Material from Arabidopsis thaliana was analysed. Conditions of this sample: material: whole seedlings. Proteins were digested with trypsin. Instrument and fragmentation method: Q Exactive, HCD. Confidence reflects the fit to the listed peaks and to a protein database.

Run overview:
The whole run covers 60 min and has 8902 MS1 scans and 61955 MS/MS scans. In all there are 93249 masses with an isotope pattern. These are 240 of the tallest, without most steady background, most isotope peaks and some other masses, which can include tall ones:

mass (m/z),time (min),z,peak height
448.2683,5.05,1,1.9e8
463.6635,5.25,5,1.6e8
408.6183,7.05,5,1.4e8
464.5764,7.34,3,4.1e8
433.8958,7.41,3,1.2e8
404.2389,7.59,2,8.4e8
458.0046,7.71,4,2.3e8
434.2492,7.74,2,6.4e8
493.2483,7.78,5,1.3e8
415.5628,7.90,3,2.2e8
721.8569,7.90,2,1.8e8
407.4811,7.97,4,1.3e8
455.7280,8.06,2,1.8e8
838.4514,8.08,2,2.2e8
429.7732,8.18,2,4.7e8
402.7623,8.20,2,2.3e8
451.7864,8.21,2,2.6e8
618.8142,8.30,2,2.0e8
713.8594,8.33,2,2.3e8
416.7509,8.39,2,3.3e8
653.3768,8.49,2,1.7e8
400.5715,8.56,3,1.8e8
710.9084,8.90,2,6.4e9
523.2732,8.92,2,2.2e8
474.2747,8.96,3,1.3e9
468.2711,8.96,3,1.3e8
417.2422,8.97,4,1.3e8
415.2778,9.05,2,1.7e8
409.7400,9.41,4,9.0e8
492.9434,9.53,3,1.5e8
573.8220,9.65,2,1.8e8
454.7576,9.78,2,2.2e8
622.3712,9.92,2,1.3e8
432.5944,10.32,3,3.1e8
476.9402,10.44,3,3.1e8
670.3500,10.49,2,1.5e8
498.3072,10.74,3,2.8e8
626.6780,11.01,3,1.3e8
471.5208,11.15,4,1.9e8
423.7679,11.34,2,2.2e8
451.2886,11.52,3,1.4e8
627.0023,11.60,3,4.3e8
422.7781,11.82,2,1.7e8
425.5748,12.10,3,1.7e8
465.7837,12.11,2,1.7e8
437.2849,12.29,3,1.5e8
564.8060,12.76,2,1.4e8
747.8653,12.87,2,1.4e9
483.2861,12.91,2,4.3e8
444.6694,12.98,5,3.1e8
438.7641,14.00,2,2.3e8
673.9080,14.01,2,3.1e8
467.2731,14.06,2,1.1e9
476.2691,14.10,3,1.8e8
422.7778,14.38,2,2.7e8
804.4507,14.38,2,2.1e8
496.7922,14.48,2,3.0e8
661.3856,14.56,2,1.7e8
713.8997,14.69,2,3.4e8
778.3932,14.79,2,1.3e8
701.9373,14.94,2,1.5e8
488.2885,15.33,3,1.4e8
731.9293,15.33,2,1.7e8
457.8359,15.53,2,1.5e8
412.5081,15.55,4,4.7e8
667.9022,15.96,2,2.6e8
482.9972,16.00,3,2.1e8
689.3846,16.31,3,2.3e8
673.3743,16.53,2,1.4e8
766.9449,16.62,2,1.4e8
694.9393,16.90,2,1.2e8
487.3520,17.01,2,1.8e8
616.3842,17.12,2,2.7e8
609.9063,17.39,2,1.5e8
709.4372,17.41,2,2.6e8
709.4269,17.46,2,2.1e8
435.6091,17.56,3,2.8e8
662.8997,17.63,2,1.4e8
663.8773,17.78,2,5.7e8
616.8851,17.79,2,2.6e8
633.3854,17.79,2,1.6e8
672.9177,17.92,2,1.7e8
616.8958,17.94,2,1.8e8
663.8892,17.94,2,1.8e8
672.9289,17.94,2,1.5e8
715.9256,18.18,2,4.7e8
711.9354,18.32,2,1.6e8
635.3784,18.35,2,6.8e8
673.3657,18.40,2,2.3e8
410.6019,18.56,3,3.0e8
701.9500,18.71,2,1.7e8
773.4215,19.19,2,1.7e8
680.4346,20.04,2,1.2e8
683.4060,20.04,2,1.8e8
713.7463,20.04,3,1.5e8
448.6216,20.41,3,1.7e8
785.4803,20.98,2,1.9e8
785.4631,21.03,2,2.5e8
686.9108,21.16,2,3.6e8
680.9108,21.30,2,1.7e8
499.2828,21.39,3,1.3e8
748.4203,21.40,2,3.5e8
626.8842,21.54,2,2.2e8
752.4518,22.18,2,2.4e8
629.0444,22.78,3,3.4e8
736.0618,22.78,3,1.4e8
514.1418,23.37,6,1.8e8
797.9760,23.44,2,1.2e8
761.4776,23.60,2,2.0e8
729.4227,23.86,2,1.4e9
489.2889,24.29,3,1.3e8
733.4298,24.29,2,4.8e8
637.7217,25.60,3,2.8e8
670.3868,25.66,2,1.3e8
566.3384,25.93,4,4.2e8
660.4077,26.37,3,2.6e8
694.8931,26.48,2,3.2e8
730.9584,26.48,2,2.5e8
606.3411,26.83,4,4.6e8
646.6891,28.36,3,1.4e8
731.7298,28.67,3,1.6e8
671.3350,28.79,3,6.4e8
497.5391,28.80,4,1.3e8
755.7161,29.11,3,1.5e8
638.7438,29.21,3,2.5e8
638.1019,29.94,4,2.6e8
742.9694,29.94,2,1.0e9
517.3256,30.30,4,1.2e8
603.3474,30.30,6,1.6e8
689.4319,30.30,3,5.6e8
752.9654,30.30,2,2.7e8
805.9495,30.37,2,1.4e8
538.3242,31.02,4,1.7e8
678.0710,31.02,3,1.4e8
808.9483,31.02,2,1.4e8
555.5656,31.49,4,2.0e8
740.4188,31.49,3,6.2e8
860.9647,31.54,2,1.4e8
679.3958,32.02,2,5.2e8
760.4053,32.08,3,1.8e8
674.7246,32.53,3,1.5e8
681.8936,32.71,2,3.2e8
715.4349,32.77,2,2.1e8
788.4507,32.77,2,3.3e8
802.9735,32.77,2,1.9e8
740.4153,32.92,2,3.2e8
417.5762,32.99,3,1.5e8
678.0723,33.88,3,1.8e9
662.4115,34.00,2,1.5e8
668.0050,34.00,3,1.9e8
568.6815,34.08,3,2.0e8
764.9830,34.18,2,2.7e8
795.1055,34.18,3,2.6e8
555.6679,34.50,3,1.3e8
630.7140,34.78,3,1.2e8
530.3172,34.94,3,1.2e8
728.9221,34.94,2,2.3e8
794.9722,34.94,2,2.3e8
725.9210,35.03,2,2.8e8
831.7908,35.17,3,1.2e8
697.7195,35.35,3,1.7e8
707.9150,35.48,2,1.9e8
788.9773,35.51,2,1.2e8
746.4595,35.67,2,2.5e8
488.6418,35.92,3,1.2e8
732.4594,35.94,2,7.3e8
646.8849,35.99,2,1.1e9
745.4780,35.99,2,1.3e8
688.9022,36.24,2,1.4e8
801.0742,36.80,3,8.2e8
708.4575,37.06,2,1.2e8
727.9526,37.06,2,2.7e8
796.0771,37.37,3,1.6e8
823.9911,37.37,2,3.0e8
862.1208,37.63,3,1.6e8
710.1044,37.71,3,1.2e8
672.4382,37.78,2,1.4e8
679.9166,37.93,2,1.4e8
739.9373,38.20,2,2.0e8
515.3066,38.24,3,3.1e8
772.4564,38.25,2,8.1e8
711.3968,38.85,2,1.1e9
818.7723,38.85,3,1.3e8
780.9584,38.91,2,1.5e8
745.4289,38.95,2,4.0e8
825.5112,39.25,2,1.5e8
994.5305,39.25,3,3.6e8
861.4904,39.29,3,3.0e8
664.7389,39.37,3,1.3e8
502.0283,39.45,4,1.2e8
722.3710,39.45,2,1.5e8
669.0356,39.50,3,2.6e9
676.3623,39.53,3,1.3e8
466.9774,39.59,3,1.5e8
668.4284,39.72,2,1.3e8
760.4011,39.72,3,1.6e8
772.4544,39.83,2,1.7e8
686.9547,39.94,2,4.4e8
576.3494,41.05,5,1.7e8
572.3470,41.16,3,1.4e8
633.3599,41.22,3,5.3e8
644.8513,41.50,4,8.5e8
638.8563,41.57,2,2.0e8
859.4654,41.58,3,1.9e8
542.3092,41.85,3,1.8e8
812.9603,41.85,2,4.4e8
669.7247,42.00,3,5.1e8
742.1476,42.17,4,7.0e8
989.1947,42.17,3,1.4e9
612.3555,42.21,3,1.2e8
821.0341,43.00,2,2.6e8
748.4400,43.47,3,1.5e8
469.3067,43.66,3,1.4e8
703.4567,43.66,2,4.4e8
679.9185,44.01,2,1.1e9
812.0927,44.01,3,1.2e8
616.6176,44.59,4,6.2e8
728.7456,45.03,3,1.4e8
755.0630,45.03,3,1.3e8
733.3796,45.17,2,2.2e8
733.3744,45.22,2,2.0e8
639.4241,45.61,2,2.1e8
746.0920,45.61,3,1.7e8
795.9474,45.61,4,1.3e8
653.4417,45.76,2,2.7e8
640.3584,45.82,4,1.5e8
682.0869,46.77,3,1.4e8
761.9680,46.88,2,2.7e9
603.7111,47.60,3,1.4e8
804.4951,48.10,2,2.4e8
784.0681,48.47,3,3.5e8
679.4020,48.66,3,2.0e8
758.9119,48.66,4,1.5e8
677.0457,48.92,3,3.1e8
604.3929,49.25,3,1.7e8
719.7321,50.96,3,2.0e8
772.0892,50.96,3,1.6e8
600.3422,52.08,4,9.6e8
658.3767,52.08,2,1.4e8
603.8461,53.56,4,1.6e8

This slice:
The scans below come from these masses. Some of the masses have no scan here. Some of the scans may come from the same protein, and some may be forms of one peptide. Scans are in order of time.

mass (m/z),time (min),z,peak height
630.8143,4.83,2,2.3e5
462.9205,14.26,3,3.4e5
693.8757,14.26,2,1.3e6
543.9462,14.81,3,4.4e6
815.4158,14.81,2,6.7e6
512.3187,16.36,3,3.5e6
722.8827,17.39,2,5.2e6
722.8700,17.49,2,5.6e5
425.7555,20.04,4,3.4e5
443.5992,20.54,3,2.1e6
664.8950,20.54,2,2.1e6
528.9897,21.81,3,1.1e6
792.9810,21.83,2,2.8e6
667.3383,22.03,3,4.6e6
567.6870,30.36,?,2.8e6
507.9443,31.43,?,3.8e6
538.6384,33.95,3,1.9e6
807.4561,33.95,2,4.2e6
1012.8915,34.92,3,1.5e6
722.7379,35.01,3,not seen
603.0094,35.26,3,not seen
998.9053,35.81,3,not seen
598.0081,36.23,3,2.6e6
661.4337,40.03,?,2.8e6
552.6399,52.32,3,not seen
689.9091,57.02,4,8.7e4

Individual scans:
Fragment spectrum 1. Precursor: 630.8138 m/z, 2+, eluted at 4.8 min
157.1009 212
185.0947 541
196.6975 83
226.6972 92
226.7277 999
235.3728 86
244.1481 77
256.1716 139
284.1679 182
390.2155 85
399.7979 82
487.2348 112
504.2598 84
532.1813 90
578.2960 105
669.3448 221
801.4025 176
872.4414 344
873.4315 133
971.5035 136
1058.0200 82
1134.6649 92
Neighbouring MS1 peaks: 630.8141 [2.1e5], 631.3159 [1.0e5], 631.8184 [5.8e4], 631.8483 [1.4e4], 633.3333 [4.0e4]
Labelled peaks: none made
Candidates, best first: unidentified

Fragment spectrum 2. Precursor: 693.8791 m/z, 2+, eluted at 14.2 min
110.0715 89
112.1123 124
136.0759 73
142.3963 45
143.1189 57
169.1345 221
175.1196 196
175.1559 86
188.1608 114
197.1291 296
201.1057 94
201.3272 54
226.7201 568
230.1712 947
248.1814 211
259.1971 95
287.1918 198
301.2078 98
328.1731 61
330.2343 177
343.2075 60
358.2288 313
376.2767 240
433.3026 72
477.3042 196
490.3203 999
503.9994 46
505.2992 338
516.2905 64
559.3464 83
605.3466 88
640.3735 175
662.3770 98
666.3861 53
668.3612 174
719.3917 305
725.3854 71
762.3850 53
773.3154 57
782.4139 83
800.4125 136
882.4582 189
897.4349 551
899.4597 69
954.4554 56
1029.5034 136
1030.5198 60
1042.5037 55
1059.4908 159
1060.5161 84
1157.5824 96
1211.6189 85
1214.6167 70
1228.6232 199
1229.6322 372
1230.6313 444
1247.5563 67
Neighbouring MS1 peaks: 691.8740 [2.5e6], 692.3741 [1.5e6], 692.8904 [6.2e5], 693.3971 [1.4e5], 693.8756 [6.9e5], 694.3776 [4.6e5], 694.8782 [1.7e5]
Labelled peaks: 136.0759 Y immonium, 230.1712 intact tag, 259.1971 a1, 287.1918 b1, 330.2343 a2, 358.2288 b2, 376.2767 y1, 433.3026 y2, 477.3042 a3, 490.3203 y3, 505.2992 b3, 605.3466 y4, 640.3735 a4, 662.3770 y5, 668.3612 b4, 719.3917 y6, 725.3854 b5, 782.4139 b6, 882.4582 y7, 897.4349 b7, 954.4554 b8
Candidates, best first:
- (+229.16)-GAFYGGN(+0.98)GGK(+229.16), confident
Protein: Ammonium transporter 2 (AMT2, Q9M6N7)

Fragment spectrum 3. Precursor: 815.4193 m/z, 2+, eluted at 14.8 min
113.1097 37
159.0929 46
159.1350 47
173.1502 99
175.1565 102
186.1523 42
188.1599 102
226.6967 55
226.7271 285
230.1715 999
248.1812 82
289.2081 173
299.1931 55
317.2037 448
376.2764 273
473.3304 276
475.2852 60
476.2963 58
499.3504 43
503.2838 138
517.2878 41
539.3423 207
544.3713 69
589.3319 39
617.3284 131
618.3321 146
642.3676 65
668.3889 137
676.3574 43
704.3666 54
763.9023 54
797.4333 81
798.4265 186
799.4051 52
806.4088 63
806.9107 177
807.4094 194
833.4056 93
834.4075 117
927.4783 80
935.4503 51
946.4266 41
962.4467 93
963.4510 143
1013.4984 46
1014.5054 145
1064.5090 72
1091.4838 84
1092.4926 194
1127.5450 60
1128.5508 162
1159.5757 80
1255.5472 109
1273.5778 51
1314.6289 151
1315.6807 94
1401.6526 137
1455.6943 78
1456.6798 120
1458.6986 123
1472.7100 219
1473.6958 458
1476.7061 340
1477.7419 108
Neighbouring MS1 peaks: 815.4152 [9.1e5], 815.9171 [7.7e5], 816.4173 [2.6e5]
Labelled peaks: 159.0929 W immonium, 230.1715 intact tag, 289.2081 a1, 317.2037 b1, 376.2764 y1, 475.2852 a2, 503.2838 b2, 539.3423 y2, 589.3319 a3, 617.3284 b3, 668.3889 y3, 676.3574 a4, 704.3666 b4, 797.4333 y4, 806.4088 p-18(2+), 806.9107 p-17(2+), 807.4094 p-17(2+) isotope, 833.4056 b5, 962.4467 b6, 1013.4984 y6, 1091.4838 b7, 1127.5450 y7
Candidates, best first:
- (+229.16)-SWNSEEEYK(+229.16), confident
Protein: DEAD-box ATP-dependent RNA helicase 38 (RH38, Q93ZG7)

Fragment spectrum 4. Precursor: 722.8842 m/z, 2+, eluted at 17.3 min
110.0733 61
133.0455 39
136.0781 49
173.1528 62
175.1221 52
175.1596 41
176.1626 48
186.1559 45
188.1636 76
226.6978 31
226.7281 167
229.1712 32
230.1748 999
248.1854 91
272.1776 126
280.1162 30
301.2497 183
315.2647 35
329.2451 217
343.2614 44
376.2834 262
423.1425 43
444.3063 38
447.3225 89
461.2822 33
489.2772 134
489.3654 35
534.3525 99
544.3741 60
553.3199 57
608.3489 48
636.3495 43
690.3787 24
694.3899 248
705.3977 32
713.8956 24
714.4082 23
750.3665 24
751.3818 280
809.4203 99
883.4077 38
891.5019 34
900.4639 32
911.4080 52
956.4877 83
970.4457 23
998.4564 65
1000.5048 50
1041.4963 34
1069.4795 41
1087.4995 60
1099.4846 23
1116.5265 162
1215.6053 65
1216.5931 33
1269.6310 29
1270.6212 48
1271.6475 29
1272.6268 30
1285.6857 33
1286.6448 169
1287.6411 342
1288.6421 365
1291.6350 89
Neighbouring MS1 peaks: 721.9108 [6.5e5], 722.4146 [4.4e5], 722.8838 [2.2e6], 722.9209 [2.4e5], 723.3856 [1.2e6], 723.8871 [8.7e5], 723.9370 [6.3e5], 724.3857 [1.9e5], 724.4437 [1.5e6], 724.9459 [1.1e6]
Labelled peaks: 133.0455 C(cam) immonium, 230.1748 intact tag, 301.2497 a1, 329.2451 b1, 376.2834 y1, 423.1425 C(+57.02)FD internal, 447.3225 y2, 461.2822 a2, 489.2772 b2, 534.3525 y3, 608.3489 a3, 636.3495 b3, 694.3899 y4, 751.3818 b4, 809.4203 y5, 883.4077 a5, 911.4080 b5, 956.4877 y6, 970.4457 a6, 998.4564 b6, 1041.4963 a7, 1069.4795 b7, 1099.4846 y7-17, 1116.5265 y7
Candidates, best first:
- (+229.16)-VC(+57.02)FDC(+57.02)SAK(+229.16), confident
Protein: Probable ADP-ribosylation factor GTPase-activating protein AGD9 (AGD9, Q9FIQ0) (or a close relative)

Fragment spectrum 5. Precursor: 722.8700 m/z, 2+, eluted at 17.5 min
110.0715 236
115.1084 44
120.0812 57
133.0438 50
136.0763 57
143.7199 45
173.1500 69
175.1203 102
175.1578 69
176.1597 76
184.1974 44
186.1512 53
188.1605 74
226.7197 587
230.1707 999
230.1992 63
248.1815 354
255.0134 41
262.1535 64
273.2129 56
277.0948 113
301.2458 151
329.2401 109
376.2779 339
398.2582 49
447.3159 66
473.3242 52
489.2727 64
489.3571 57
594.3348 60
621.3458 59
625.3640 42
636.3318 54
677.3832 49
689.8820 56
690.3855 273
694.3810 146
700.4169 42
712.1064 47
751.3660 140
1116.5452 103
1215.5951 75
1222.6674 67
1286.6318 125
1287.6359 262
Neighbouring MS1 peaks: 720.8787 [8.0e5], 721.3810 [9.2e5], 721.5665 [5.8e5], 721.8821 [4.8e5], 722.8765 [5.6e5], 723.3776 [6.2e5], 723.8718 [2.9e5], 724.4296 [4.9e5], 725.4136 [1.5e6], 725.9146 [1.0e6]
The same precursor as scan 4 and at about the same time. Recurring here: scan 4's b1, b2, b4, y1, y2 and y4.
Labelled peaks: 120.0812 F immonium, 133.0438 C(cam) immonium, 230.1707 intact tag, 301.2458 a1, 329.2401 b1, 376.2779 y1, 447.3159 y2, 489.2727 b2, 694.3810 y4, 751.3660 b4
Candidates, best first:
- (+229.16)-VC(+57.02)FDC(+57.02)SAK(+229.16), probable
Protein: Probable ADP-ribosylation factor GTPase-activating protein AGD9 (AGD9, Q9FIQ0) (or a close relative)

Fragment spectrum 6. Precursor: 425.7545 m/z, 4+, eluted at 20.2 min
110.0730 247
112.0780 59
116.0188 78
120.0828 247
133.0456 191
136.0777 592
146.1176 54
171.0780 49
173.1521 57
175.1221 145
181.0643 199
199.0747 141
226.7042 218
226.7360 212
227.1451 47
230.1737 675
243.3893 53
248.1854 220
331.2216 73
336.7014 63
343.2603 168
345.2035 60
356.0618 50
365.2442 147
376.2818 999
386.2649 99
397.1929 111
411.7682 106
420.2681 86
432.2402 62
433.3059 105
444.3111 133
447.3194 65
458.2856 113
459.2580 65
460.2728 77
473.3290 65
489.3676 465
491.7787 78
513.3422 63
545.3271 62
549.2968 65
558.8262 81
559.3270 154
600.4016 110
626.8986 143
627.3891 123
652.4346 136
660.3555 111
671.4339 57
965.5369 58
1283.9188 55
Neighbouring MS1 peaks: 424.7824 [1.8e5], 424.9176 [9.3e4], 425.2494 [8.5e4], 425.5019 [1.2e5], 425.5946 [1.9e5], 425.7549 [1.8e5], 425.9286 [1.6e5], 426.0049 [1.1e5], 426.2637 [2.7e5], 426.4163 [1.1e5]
Labelled peaks: none made
Candidates, best first: no reliable match

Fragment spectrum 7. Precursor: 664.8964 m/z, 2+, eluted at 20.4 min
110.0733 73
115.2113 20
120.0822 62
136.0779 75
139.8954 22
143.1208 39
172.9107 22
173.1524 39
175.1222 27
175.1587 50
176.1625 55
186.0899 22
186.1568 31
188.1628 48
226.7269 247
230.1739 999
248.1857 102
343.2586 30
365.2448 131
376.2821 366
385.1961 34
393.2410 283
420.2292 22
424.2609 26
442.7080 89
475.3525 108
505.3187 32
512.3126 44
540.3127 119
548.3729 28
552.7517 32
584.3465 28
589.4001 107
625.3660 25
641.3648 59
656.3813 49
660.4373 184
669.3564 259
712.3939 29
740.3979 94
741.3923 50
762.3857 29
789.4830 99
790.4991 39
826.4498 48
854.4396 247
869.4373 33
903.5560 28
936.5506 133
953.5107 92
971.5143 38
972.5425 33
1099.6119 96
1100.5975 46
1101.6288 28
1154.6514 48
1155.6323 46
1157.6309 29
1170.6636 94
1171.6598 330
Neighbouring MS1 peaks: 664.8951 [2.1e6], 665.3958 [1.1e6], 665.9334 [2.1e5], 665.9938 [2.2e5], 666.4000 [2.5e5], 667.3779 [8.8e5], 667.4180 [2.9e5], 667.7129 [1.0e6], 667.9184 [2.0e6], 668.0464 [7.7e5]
Labelled peaks: 120.0822 F immonium, 136.0779 Y immonium, 186.0899 AN internal, 230.1739 intact tag, 365.2448 a1, 376.2821 y1, 393.2410 b1, 475.3525 y2, 512.3126 a2, 540.3127 b2, 589.4001 y3, 641.3648 a3, 656.3813 p-17(2+), 660.4373 y4, 669.3564 b3, 712.3939 a4, 740.3979 b4, 741.3923 b4 isotope, 789.4830 y5, 790.4991 y5 isotope, 826.4498 a5, 854.4396 b5, 936.5506 y6, 953.5107 b6
Candidates, best first:
- (+229.16)-YFEANVK(+229.16), confident
Protein: DEAD-box ATP-dependent RNA helicase 38 (RH38, Q93ZG7)

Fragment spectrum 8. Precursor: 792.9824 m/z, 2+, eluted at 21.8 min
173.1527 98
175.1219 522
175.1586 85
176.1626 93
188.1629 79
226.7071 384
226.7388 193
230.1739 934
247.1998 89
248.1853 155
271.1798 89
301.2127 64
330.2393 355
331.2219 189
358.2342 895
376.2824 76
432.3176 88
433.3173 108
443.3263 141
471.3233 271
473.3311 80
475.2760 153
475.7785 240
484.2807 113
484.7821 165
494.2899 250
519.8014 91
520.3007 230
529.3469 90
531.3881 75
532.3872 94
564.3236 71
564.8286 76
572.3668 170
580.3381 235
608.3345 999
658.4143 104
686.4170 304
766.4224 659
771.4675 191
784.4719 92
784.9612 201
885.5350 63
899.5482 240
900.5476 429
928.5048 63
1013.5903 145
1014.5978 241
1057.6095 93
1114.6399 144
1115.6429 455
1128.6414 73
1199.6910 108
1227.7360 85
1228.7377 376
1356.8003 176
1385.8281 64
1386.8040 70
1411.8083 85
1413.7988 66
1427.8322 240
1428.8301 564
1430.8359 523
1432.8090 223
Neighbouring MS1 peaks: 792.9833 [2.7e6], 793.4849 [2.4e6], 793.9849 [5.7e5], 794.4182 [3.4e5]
Labelled peaks: 175.1219 y1, 230.1739 intact tag, 271.1798 y2-17, 330.2393 a1, 358.2342 b1, 443.3263 a2, 471.3233 b2, 529.3469 y5, 572.3668 b3, 658.4143 a4, 686.4170 b4, 784.4719 p-17(2+), 899.5482 y9, 1013.5903 y10, 1114.6399 y11, 1227.7360 y12
Candidates, best first:
- (+229.16)-QITNPTTAAAVIR, probable
Protein: Peroxidase 31 (PER31, Q9LHA7)

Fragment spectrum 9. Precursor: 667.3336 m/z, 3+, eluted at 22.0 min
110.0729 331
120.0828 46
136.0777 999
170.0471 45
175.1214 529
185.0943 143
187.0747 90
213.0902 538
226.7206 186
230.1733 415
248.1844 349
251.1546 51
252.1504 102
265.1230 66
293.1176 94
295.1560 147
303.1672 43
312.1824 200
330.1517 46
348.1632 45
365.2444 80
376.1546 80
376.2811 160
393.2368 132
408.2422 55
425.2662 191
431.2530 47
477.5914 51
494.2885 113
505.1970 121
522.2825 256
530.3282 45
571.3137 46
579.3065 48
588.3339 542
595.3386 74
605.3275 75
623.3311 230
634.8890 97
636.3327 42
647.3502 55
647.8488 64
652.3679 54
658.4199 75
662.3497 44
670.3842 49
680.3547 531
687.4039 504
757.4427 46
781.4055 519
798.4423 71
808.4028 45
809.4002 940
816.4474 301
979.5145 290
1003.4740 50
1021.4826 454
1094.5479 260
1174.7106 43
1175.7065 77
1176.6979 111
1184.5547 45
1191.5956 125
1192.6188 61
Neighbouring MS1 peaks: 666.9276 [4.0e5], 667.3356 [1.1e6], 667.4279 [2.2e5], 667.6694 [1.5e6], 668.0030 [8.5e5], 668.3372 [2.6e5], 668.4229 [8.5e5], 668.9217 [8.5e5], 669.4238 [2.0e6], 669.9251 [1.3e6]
Labelled peaks: 110.0729 H immonium, 136.0777 Y immonium, 175.1214 y1, 185.0943 PD-28 internal, 187.0747 GE internal, 213.0902 PD internal, 230.1733 intact tag, 251.1546 LH internal, 265.1230 YE-28 internal, 293.1176 YE internal, 295.1560 y2-17, 312.1824 y2, 365.2444 a1, 376.1546 PDY internal, 393.2368 b1, 408.2422 y3-17, 425.2662 y3, 494.2885 a2, 505.1970 EPDY internal, 522.2825 b2, 588.3339 y4, 595.3386 a3, 605.3275 b3-18, 623.3311 b3, 652.3679 a4, 662.3497 b4-18, 680.3547 b4, 687.4039 y5, 781.4055 a5, 798.4423 y6-18, 809.4002 b5, 816.4474 y6, 979.5145 y7, 1003.4740 b7-18, 1021.4826 b7, 1094.5479 y8, 1184.5547 b8, 1191.5956 y9, 1192.6188 y9 isotope
Candidates, best first:
- (+229.16)-YETGEPDYEVYLHR, confident
Protein: DEAD-box ATP-dependent RNA helicase 38 (RH38, Q93ZG7)

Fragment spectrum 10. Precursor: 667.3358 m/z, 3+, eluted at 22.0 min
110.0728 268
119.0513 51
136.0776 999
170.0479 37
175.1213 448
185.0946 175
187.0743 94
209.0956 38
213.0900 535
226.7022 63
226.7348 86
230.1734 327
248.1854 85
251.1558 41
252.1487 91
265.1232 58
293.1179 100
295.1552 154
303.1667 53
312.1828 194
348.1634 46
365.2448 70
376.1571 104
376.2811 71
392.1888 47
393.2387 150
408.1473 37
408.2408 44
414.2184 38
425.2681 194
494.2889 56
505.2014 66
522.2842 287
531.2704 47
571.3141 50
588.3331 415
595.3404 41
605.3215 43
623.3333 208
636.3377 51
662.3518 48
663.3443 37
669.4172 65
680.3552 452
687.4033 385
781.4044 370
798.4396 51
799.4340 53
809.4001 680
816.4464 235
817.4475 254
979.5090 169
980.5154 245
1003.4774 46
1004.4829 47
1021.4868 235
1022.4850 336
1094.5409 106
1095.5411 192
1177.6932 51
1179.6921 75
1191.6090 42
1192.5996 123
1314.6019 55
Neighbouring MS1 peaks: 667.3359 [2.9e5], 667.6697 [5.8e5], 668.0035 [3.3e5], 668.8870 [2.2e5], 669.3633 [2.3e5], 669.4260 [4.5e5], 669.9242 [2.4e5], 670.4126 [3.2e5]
The same precursor as scan 9 and at about the same time. The peaks in common include scan 9's y1, y2, y3, y4, y5, y6, y7 and y8.
Labelled peaks: 110.0728 H immonium, 136.0776 Y immonium, 175.1213 y1, 185.0946 PD-28 internal, 187.0743 GE internal, 213.0900 PD internal, 230.1734 intact tag, 251.1558 LH internal, 265.1232 YE-28 internal, 293.1179 YE internal, 295.1552 y2-17, 312.1828 y2, 365.2448 a1, 376.1571 PDY internal, 392.1888 YEV internal, 393.2387 b1, 408.1473 DYE internal, 408.2408 y3-17, 414.2184 YLH internal, 425.2681 y3, 494.2889 a2, 505.2014 EPDY internal, 522.2842 b2, 588.3331 y4, 595.3404 a3, 605.3215 b3-18, 623.3333 b3, 680.3552 b4, 687.4033 y5, 781.4044 a5, 798.4396 y6-18, 809.4001 b5, 816.4464 y6, 979.5090 y7, 1003.4774 b7-18, 1004.4829 b7-18 isotope, 1021.4868 b7, 1094.5409 y8
Candidates, best first:
- (+229.16)-YETGEPDYEVYLHR, confident
Protein: DEAD-box ATP-dependent RNA helicase 38 (RH38, Q93ZG7)

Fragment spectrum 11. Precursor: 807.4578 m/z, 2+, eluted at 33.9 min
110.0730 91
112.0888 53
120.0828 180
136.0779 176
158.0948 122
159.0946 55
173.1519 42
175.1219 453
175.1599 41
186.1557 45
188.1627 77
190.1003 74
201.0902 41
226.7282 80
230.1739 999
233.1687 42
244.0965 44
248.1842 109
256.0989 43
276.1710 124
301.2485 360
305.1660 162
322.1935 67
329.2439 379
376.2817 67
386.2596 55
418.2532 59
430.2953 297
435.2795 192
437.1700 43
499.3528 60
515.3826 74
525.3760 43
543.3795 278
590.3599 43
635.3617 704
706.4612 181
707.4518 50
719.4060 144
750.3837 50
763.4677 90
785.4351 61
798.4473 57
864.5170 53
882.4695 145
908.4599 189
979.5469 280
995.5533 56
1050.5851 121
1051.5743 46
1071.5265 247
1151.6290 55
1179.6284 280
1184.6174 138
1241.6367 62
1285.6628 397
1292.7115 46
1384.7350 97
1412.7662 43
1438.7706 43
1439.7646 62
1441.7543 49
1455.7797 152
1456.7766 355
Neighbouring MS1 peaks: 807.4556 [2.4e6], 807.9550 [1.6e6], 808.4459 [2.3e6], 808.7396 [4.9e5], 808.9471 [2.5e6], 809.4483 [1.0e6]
Labelled peaks: 112.0888 R-17 immonium, 120.0828 F immonium, 136.0779 Y immonium, 158.0948 y1-17, 175.1219 y1, 201.0902 AE internal, 230.1739 intact tag, 301.2485 a1, 305.1660 y2-17, 322.1935 y2, 329.2439 b1, 418.2532 y3-17, 430.2953 b2, 435.2795 y3, 437.1700 YGTD internal, 515.3826 a3, 543.3795 b3, 635.3617 y5, 750.3837 y6, 763.4677 b5, 798.4473 p-18(2+), 864.5170 b6, 908.4599 y8, 979.5469 b7, 1050.5851 b8, 1051.5743 b8 isotope, 1071.5265 y9, 1151.6290 a9, 1179.6284 b9, 1184.6174 y10, 1285.6628 y11, 1292.7115 b10
Candidates, best first:
- (+229.16)-VTLYGTDAEIFR, confident
Protein: DNA repair RAD52-like protein 1, mitochondrial (RAD52-1, Q9FVV7)

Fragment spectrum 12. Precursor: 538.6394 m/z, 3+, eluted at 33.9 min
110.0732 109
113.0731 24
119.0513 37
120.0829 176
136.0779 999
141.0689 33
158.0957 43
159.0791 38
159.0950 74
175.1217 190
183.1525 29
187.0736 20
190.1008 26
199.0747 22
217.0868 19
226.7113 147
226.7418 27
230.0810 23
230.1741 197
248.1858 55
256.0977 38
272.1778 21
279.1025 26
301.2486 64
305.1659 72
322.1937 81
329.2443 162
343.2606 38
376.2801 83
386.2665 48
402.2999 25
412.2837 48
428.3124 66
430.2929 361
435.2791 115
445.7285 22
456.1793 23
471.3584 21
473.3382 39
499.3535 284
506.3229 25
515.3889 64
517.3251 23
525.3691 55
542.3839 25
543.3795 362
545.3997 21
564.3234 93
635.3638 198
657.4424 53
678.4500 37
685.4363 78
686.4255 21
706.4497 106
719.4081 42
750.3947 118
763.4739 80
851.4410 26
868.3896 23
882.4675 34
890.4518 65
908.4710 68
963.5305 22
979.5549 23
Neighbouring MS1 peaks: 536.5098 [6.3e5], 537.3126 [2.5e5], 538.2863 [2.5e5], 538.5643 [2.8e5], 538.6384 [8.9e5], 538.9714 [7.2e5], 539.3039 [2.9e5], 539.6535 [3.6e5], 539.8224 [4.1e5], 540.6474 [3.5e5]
Same neutral mass as scan 11, in a different charge state and at about the same time. Recurring here: scan 11's b5, b7, y1, y2, y3, y5, y6 and y8.
Labelled peaks: 120.0829 F immonium, 136.0779 Y immonium, 141.0689 GT-18 internal, 158.0957 y1-17, 159.0791 GT internal, 175.1217 y1, 187.0736 DA internal, 199.0747 TD-18 internal, 217.0868 TD internal, 230.1741 intact tag, 301.2486 a1, 305.1659 y2-17, 322.1937 y2, 329.2443 b1, 402.2999 a2, 412.2837 b2-18, 430.2929 b2, 435.2791 y3, 445.7285 y8-18(2+), 515.3889 a3, 525.3691 b3-18, 543.3795 b3, 564.3234 y4, 635.3638 y5, 678.4500 a4, 706.4497 b4, 750.3947 y6, 763.4739 b5, 851.4410 y7, 890.4518 y8-18, 908.4710 y8, 979.5549 b7
Candidates, best first:
- (+229.16)-VTLYGTDAEIFR, confident
Protein: DNA repair RAD52-like protein 1, mitochondrial (RAD52-1, Q9FVV7)

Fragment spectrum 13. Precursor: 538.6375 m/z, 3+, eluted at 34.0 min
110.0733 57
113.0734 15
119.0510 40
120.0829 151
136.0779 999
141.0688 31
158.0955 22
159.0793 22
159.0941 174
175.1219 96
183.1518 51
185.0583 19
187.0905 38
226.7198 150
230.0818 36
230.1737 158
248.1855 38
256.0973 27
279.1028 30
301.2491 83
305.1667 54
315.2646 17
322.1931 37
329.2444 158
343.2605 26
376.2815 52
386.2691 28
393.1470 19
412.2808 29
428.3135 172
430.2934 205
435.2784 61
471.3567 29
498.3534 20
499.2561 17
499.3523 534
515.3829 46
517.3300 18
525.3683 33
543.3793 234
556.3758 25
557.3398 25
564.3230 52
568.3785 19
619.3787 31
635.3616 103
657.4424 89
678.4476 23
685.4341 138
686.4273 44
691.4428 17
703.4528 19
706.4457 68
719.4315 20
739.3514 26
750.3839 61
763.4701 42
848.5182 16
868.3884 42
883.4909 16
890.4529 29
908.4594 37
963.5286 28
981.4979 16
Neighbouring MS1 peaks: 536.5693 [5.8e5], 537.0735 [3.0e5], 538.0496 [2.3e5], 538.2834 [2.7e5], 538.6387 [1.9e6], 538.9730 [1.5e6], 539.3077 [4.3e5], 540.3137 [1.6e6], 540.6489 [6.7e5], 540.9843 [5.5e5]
The same precursor as scan 12 and at about the same time. Shared peaks include that scan's b5, y1, y2, y3, y4, y5, y6 and y8.
Labelled peaks: 120.0829 F immonium, 136.0779 Y immonium, 141.0688 GT-18 internal, 158.0955 y1-17, 159.0793 GT internal, 175.1219 y1, 230.1737 intact tag, 301.2491 a1, 305.1667 y2-17, 322.1931 y2, 329.2444 b1, 412.2808 b2-18, 430.2934 b2, 435.2784 y3, 515.3829 a3, 525.3683 b3-18, 543.3793 b3, 564.3230 y4, 635.3616 y5, 678.4476 a4, 706.4457 b4, 750.3839 y6, 763.4701 b5, 890.4529 y8-18, 908.4594 y8
Candidates, best first:
- (+229.16)-VTLYGTDAEIFR, confident
Protein: DNA repair RAD52-like protein 1, mitochondrial (RAD52-1, Q9FVV7)

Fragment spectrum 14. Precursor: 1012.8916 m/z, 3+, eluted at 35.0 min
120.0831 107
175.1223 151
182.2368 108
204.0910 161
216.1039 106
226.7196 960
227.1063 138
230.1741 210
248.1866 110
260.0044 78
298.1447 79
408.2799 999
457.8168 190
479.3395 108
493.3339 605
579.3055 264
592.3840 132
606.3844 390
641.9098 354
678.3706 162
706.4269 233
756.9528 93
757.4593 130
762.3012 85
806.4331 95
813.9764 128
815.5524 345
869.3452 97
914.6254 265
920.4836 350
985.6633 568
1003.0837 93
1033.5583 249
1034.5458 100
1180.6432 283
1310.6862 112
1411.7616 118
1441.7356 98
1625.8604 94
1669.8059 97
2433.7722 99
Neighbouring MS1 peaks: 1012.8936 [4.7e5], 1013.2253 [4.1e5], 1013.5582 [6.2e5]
Labelled peaks: 120.0831 F immonium, 175.1223 y1, 216.1039 TN internal, 227.1063 PE internal, 230.1741 intact tag, 298.1447 APE internal, 408.2799 b3(2+), 457.8168 b4(2+), 493.3339 b5(2+), 579.3055 y5, 606.3844 b7(2+), 641.9098 b8(2+), 678.3706 y6, 706.4269 b9(2+), 756.9528 b10(2+), 757.4593 b10(2+) isotope, 806.4331 y7, 813.9764 b11(2+), 815.5524 b3, 914.6254 b4, 920.4836 y8, 985.6633 b5, 1033.5583 y9, 1034.5458 y9 isotope, 1180.6432 y10
Candidates, best first:
- (+229.16)-K(+229.16)LDVAPEAETNTEFLNQVSMVSR, confident
Protein: PTI1-like tyrosine-protein kinase 2 (PTI12, O49339)

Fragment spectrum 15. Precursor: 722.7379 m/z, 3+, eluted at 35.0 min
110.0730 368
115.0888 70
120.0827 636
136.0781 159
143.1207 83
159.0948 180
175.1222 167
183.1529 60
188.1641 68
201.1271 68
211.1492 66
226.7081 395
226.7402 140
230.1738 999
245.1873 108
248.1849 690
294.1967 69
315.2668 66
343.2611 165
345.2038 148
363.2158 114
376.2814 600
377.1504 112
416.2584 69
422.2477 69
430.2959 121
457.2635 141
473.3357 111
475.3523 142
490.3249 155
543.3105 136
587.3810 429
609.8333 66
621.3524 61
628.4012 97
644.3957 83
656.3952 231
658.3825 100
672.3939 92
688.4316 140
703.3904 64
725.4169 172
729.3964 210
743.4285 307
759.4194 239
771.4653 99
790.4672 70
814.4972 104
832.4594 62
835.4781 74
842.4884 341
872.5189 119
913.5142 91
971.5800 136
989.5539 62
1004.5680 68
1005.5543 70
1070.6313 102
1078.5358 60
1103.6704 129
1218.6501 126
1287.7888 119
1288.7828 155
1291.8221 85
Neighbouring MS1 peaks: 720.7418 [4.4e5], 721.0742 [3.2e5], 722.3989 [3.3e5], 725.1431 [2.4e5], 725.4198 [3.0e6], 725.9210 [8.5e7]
Labelled peaks: 120.0827 F immonium, 230.1738 intact tag, 294.1967 y3(2+), 345.2038 b1, 376.2814 y1, 377.1504 FND internal, 490.3249 y2, 543.3105 b3, 587.3810 y3, 628.4012 a4, 656.3952 b4, 688.4316 y4, 703.3904 y10-18(2+), 725.4169 b5-18, 743.4285 b5, 771.4653 y5-64, 814.4972 a6, 835.4781 y5, 842.4884 b6, 971.5800 b7-18, 989.5539 b7, 1218.6501 b9
Candidates, best first:
- (+229.16)-DPTISVFNDIM(+15.99)TPNK(+229.16), confident
Protein: Peroxidase 31 (PER31, Q9LHA7)

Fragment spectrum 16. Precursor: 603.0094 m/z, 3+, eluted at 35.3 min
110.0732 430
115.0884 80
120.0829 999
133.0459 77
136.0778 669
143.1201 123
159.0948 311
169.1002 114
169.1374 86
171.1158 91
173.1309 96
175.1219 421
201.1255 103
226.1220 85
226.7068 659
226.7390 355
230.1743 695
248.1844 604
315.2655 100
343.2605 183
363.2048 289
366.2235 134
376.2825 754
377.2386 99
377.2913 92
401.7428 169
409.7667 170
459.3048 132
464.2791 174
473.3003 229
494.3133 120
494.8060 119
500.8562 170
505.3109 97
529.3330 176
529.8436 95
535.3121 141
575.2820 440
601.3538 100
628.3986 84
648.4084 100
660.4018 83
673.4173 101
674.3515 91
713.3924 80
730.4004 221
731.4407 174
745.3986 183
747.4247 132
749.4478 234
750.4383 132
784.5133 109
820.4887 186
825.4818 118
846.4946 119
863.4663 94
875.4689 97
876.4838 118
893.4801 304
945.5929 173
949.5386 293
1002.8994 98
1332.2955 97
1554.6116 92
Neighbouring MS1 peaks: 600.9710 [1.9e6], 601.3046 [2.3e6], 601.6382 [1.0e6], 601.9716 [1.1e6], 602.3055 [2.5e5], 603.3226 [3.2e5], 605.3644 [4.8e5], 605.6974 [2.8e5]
Labelled peaks: 120.0829 F immonium, 175.1219 y1, 230.1743 intact tag, 363.2048 y3, 377.2386 b1, 535.3121 b3, 575.2820 y5, 648.4084 b4, 674.3515 y6, 731.4407 b5-18, 745.3986 y7, 749.4478 b5, 750.4383 b5 isotope, 820.4887 b6, 949.5386 b7
Candidates, best first:
- (+229.16)-FTGITAELAVPDSTR, confident
Protein: DEAD-box ATP-dependent RNA helicase 38 (RH38, Q93ZG7)

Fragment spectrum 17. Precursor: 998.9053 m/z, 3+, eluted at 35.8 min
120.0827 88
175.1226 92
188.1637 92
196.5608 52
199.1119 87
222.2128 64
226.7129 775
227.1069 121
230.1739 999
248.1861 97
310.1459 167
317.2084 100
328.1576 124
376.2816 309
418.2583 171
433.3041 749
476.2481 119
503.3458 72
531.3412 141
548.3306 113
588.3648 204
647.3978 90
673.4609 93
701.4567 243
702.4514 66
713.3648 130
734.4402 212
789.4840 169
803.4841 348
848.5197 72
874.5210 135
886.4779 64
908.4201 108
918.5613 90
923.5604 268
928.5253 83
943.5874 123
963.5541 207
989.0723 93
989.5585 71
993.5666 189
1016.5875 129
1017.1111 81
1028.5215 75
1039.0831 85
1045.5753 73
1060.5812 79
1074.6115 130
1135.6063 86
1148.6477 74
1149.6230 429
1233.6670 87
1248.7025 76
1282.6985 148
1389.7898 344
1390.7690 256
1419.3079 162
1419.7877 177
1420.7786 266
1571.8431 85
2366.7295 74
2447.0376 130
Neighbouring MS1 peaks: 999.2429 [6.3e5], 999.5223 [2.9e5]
Labelled peaks: 120.0827 F immonium, 230.1739 intact tag, 317.2084 b1, 376.2816 y1, 418.2583 b2, 433.3041 y2, 503.3458 a3, 531.3412 b3, 548.3306 y3, 588.3648 b4, 647.3978 y4, 673.4609 a5, 701.4567 b5, 702.4514 b5 isotope, 734.4402 y5, 803.4841 b11(2+), 848.5197 b6, 918.5613 y7, 923.5604 y14(2+), 963.5541 b7, 1016.5875 y16(2+), 1039.0831 b16(2+), 1074.6115 b17(2+), 1148.6477 y9, 1149.6230 b9, 1248.7025 b10, 1389.7898 y12
Candidates, best first:
- (+229.16)-STLGIFDADVK(+229.16)PSGETAISVDGK(+229.16), confident
Protein: Glyceraldehyde-3-phosphate dehydrogenase GAPA1, chloroplastic (GAPA1, P25856)

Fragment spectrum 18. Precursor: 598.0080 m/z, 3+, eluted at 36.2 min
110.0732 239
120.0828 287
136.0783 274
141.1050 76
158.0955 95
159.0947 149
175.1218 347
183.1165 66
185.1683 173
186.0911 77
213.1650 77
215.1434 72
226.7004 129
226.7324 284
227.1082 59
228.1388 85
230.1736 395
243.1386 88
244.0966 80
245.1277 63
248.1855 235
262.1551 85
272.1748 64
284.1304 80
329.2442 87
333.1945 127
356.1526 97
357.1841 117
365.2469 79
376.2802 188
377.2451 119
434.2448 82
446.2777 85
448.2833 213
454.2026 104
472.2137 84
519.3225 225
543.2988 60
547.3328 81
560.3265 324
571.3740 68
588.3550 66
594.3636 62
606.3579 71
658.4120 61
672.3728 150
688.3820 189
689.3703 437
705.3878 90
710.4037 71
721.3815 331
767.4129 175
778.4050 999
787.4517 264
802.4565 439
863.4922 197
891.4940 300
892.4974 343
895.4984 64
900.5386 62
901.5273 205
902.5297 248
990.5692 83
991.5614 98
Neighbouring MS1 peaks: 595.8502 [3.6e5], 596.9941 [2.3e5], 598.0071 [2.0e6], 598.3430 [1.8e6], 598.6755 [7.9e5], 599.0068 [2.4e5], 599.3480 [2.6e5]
Labelled peaks: 120.0828 F immonium, 158.0955 y1-17, 175.1218 y1, 185.1683 IV-28 internal, 213.1650 IV internal, 215.1434 LE-28 internal, 228.1388 NL internal, 230.1736 intact tag, 243.1386 LE internal, 244.0966 EN internal, 245.1277 y2-17, 262.1551 y2, 333.1945 y3, 357.1841 LEN internal, 377.2451 b1, 446.2777 y4, 448.2833 b2, 519.3225 b3, 543.2988 y5-17, 560.3265 y5, 606.3579 b4, 689.3703 y6, 721.3815 b5, 778.4050 b6, 802.4565 y7, 863.4922 a7, 891.4940 b7, 901.5273 y8, 990.5692 b8, 991.5614 b8 isotope
Candidates, best first:
- (+229.16)-FAASDGIVLENLASR, confident
Protein: Ribonucleoside-diphosphate reductase small chain C (TSO2, Q9LSD0)

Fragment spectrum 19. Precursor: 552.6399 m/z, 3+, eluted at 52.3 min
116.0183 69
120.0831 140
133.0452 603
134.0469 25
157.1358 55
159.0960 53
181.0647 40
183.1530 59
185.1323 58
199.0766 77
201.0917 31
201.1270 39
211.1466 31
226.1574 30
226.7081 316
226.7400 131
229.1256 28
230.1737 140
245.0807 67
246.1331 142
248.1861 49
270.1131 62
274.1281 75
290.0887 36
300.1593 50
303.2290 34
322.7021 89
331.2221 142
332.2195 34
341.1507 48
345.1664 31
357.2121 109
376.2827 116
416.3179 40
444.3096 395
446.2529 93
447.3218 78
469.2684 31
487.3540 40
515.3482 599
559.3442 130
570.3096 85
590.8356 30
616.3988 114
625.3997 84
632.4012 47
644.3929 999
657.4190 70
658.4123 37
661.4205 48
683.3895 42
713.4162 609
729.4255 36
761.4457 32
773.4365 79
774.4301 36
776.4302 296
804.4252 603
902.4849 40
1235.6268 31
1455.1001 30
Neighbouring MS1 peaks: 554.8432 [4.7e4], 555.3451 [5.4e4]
Labelled peaks: 120.0831 F immonium, 230.1737 intact tag, 303.2290 a1, 331.2221 b1, 332.2195 b1 isotope, 446.2529 b2, 469.2684 y3, 559.3442 b3, 570.3096 y4, 658.4123 b4, 683.3895 y5, 773.4365 b5, 774.4301 b5 isotope, 902.4849 b6
Candidates, best first:
- (+229.16)-TDIVDEAITFFR, probable
Protein: Actin-related protein 2/3 complex subunit 3 (ARPC3, Q1ECJ7)

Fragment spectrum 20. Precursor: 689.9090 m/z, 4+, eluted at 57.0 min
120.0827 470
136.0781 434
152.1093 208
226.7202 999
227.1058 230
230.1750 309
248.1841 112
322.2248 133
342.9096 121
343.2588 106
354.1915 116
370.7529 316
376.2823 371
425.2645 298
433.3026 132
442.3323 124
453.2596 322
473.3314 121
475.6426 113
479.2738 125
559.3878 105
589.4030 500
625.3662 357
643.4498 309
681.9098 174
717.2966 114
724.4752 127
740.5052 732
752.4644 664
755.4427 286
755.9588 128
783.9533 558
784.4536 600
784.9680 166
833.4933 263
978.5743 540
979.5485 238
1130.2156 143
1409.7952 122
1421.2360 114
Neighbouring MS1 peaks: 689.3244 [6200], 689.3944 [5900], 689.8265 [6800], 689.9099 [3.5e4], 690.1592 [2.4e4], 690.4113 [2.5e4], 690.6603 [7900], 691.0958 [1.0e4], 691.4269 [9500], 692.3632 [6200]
Labelled peaks: 120.0827 F immonium, 136.0781 Y immonium, 227.1058 PE internal, 230.1750 intact tag, 343.2588 b1, 376.2823 y1, 442.3323 b2, 589.4030 b3, 625.3662 y6(2+), 681.9098 y7(2+), 724.4752 a4, 752.4644 b4, 755.4427 y8(2+), 783.9533 y9(2+), 784.4536 y9(2+) isotope, 784.9680 y9(2+) 2nd isotope, 833.4933 y10(2+), 978.5743 b6
Candidates, best first:
- (+229.16)-LVFYPEIVGFIEEEK(+229.16)EK(+229.16), confident
Protein: Selenoprotein F (AXX17_At1g05200, A0A178W3Q1)

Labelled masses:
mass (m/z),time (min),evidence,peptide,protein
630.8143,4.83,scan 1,not assigned,-
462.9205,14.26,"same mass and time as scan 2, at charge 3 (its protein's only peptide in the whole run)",(+229.16)-GAFYGGN(+0.98)GGK(+229.16),AMT2 (rests on one peptide)
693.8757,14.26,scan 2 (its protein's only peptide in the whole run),(+229.16)-GAFYGGN(+0.98)GGK(+229.16),AMT2 (rests on one peptide)
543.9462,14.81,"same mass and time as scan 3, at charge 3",(+229.16)-SWNSEEEYK(+229.16),RH38
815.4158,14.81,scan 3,(+229.16)-SWNSEEEYK(+229.16),RH38
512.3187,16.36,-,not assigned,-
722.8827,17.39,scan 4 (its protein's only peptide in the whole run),(+229.16)-VC(+57.02)FDC(+57.02)SAK(+229.16),AGD9 (or a close relative) (rests on one peptide)
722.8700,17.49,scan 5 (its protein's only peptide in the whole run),(+229.16)-VC(+57.02)FDC(+57.02)SAK(+229.16),AGD9 (or a close relative) (rests on one peptide)
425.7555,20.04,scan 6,not assigned,-
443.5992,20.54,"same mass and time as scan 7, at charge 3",(+229.16)-YFEANVK(+229.16),RH38
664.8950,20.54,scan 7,(+229.16)-YFEANVK(+229.16),RH38
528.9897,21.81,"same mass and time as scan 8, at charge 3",(+229.16)-QITNPTTAAAVIR,PER31
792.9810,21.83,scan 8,(+229.16)-QITNPTTAAAVIR,PER31
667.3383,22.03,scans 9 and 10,(+229.16)-YETGEPDYEVYLHR,RH38
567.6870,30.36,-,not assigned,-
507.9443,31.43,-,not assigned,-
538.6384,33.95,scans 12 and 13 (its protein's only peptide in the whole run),(+229.16)-VTLYGTDAEIFR,RAD52-1 (rests on one peptide)
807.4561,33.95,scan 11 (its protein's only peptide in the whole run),(+229.16)-VTLYGTDAEIFR,RAD52-1 (rests on one peptide)
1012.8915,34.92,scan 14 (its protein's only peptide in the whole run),(+229.16)-K(+229.16)LDVAPEAETNTEFLNQVSMVSR,PTI12 (rests on one peptide)
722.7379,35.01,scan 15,(+229.16)-DPTISVFNDIM(+15.99)TPNK(+229.16),PER31
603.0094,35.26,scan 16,(+229.16)-FTGITAELAVPDSTR,RH38
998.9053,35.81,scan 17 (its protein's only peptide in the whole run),(+229.16)-STLGIFDADVK(+229.16)PSGETAISVDGK(+229.16),GAPA1 (rests on one peptide)
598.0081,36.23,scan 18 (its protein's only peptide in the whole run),(+229.16)-FAASDGIVLENLASR,TSO2 (rests on one peptide)
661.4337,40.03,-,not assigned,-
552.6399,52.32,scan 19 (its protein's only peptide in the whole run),(+229.16)-TDIVDEAITFFR,ARPC3 (rests on one peptide)
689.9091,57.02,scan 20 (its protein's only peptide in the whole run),(+229.16)-LVFYPEIVGFIEEEK(+229.16)EK(+229.16),Selenoprotein F (A0A178W3Q1) (rests on one peptide)

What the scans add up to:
- Scans 3, 7, 9, 10 and 16: 4 peptides of DEAD-box ATP-dependent RNA helicase 38 (RH38, Q93ZG7). These scans cover residues 188-202, 421-434, 467-473 and 477-485 of its 496 residues.
- Scans 8 and 15: 2 peptides of Peroxidase 31 (PER31, Q9LHA7). These scans cover residues 45-57 and 228-242 of its 316 residues.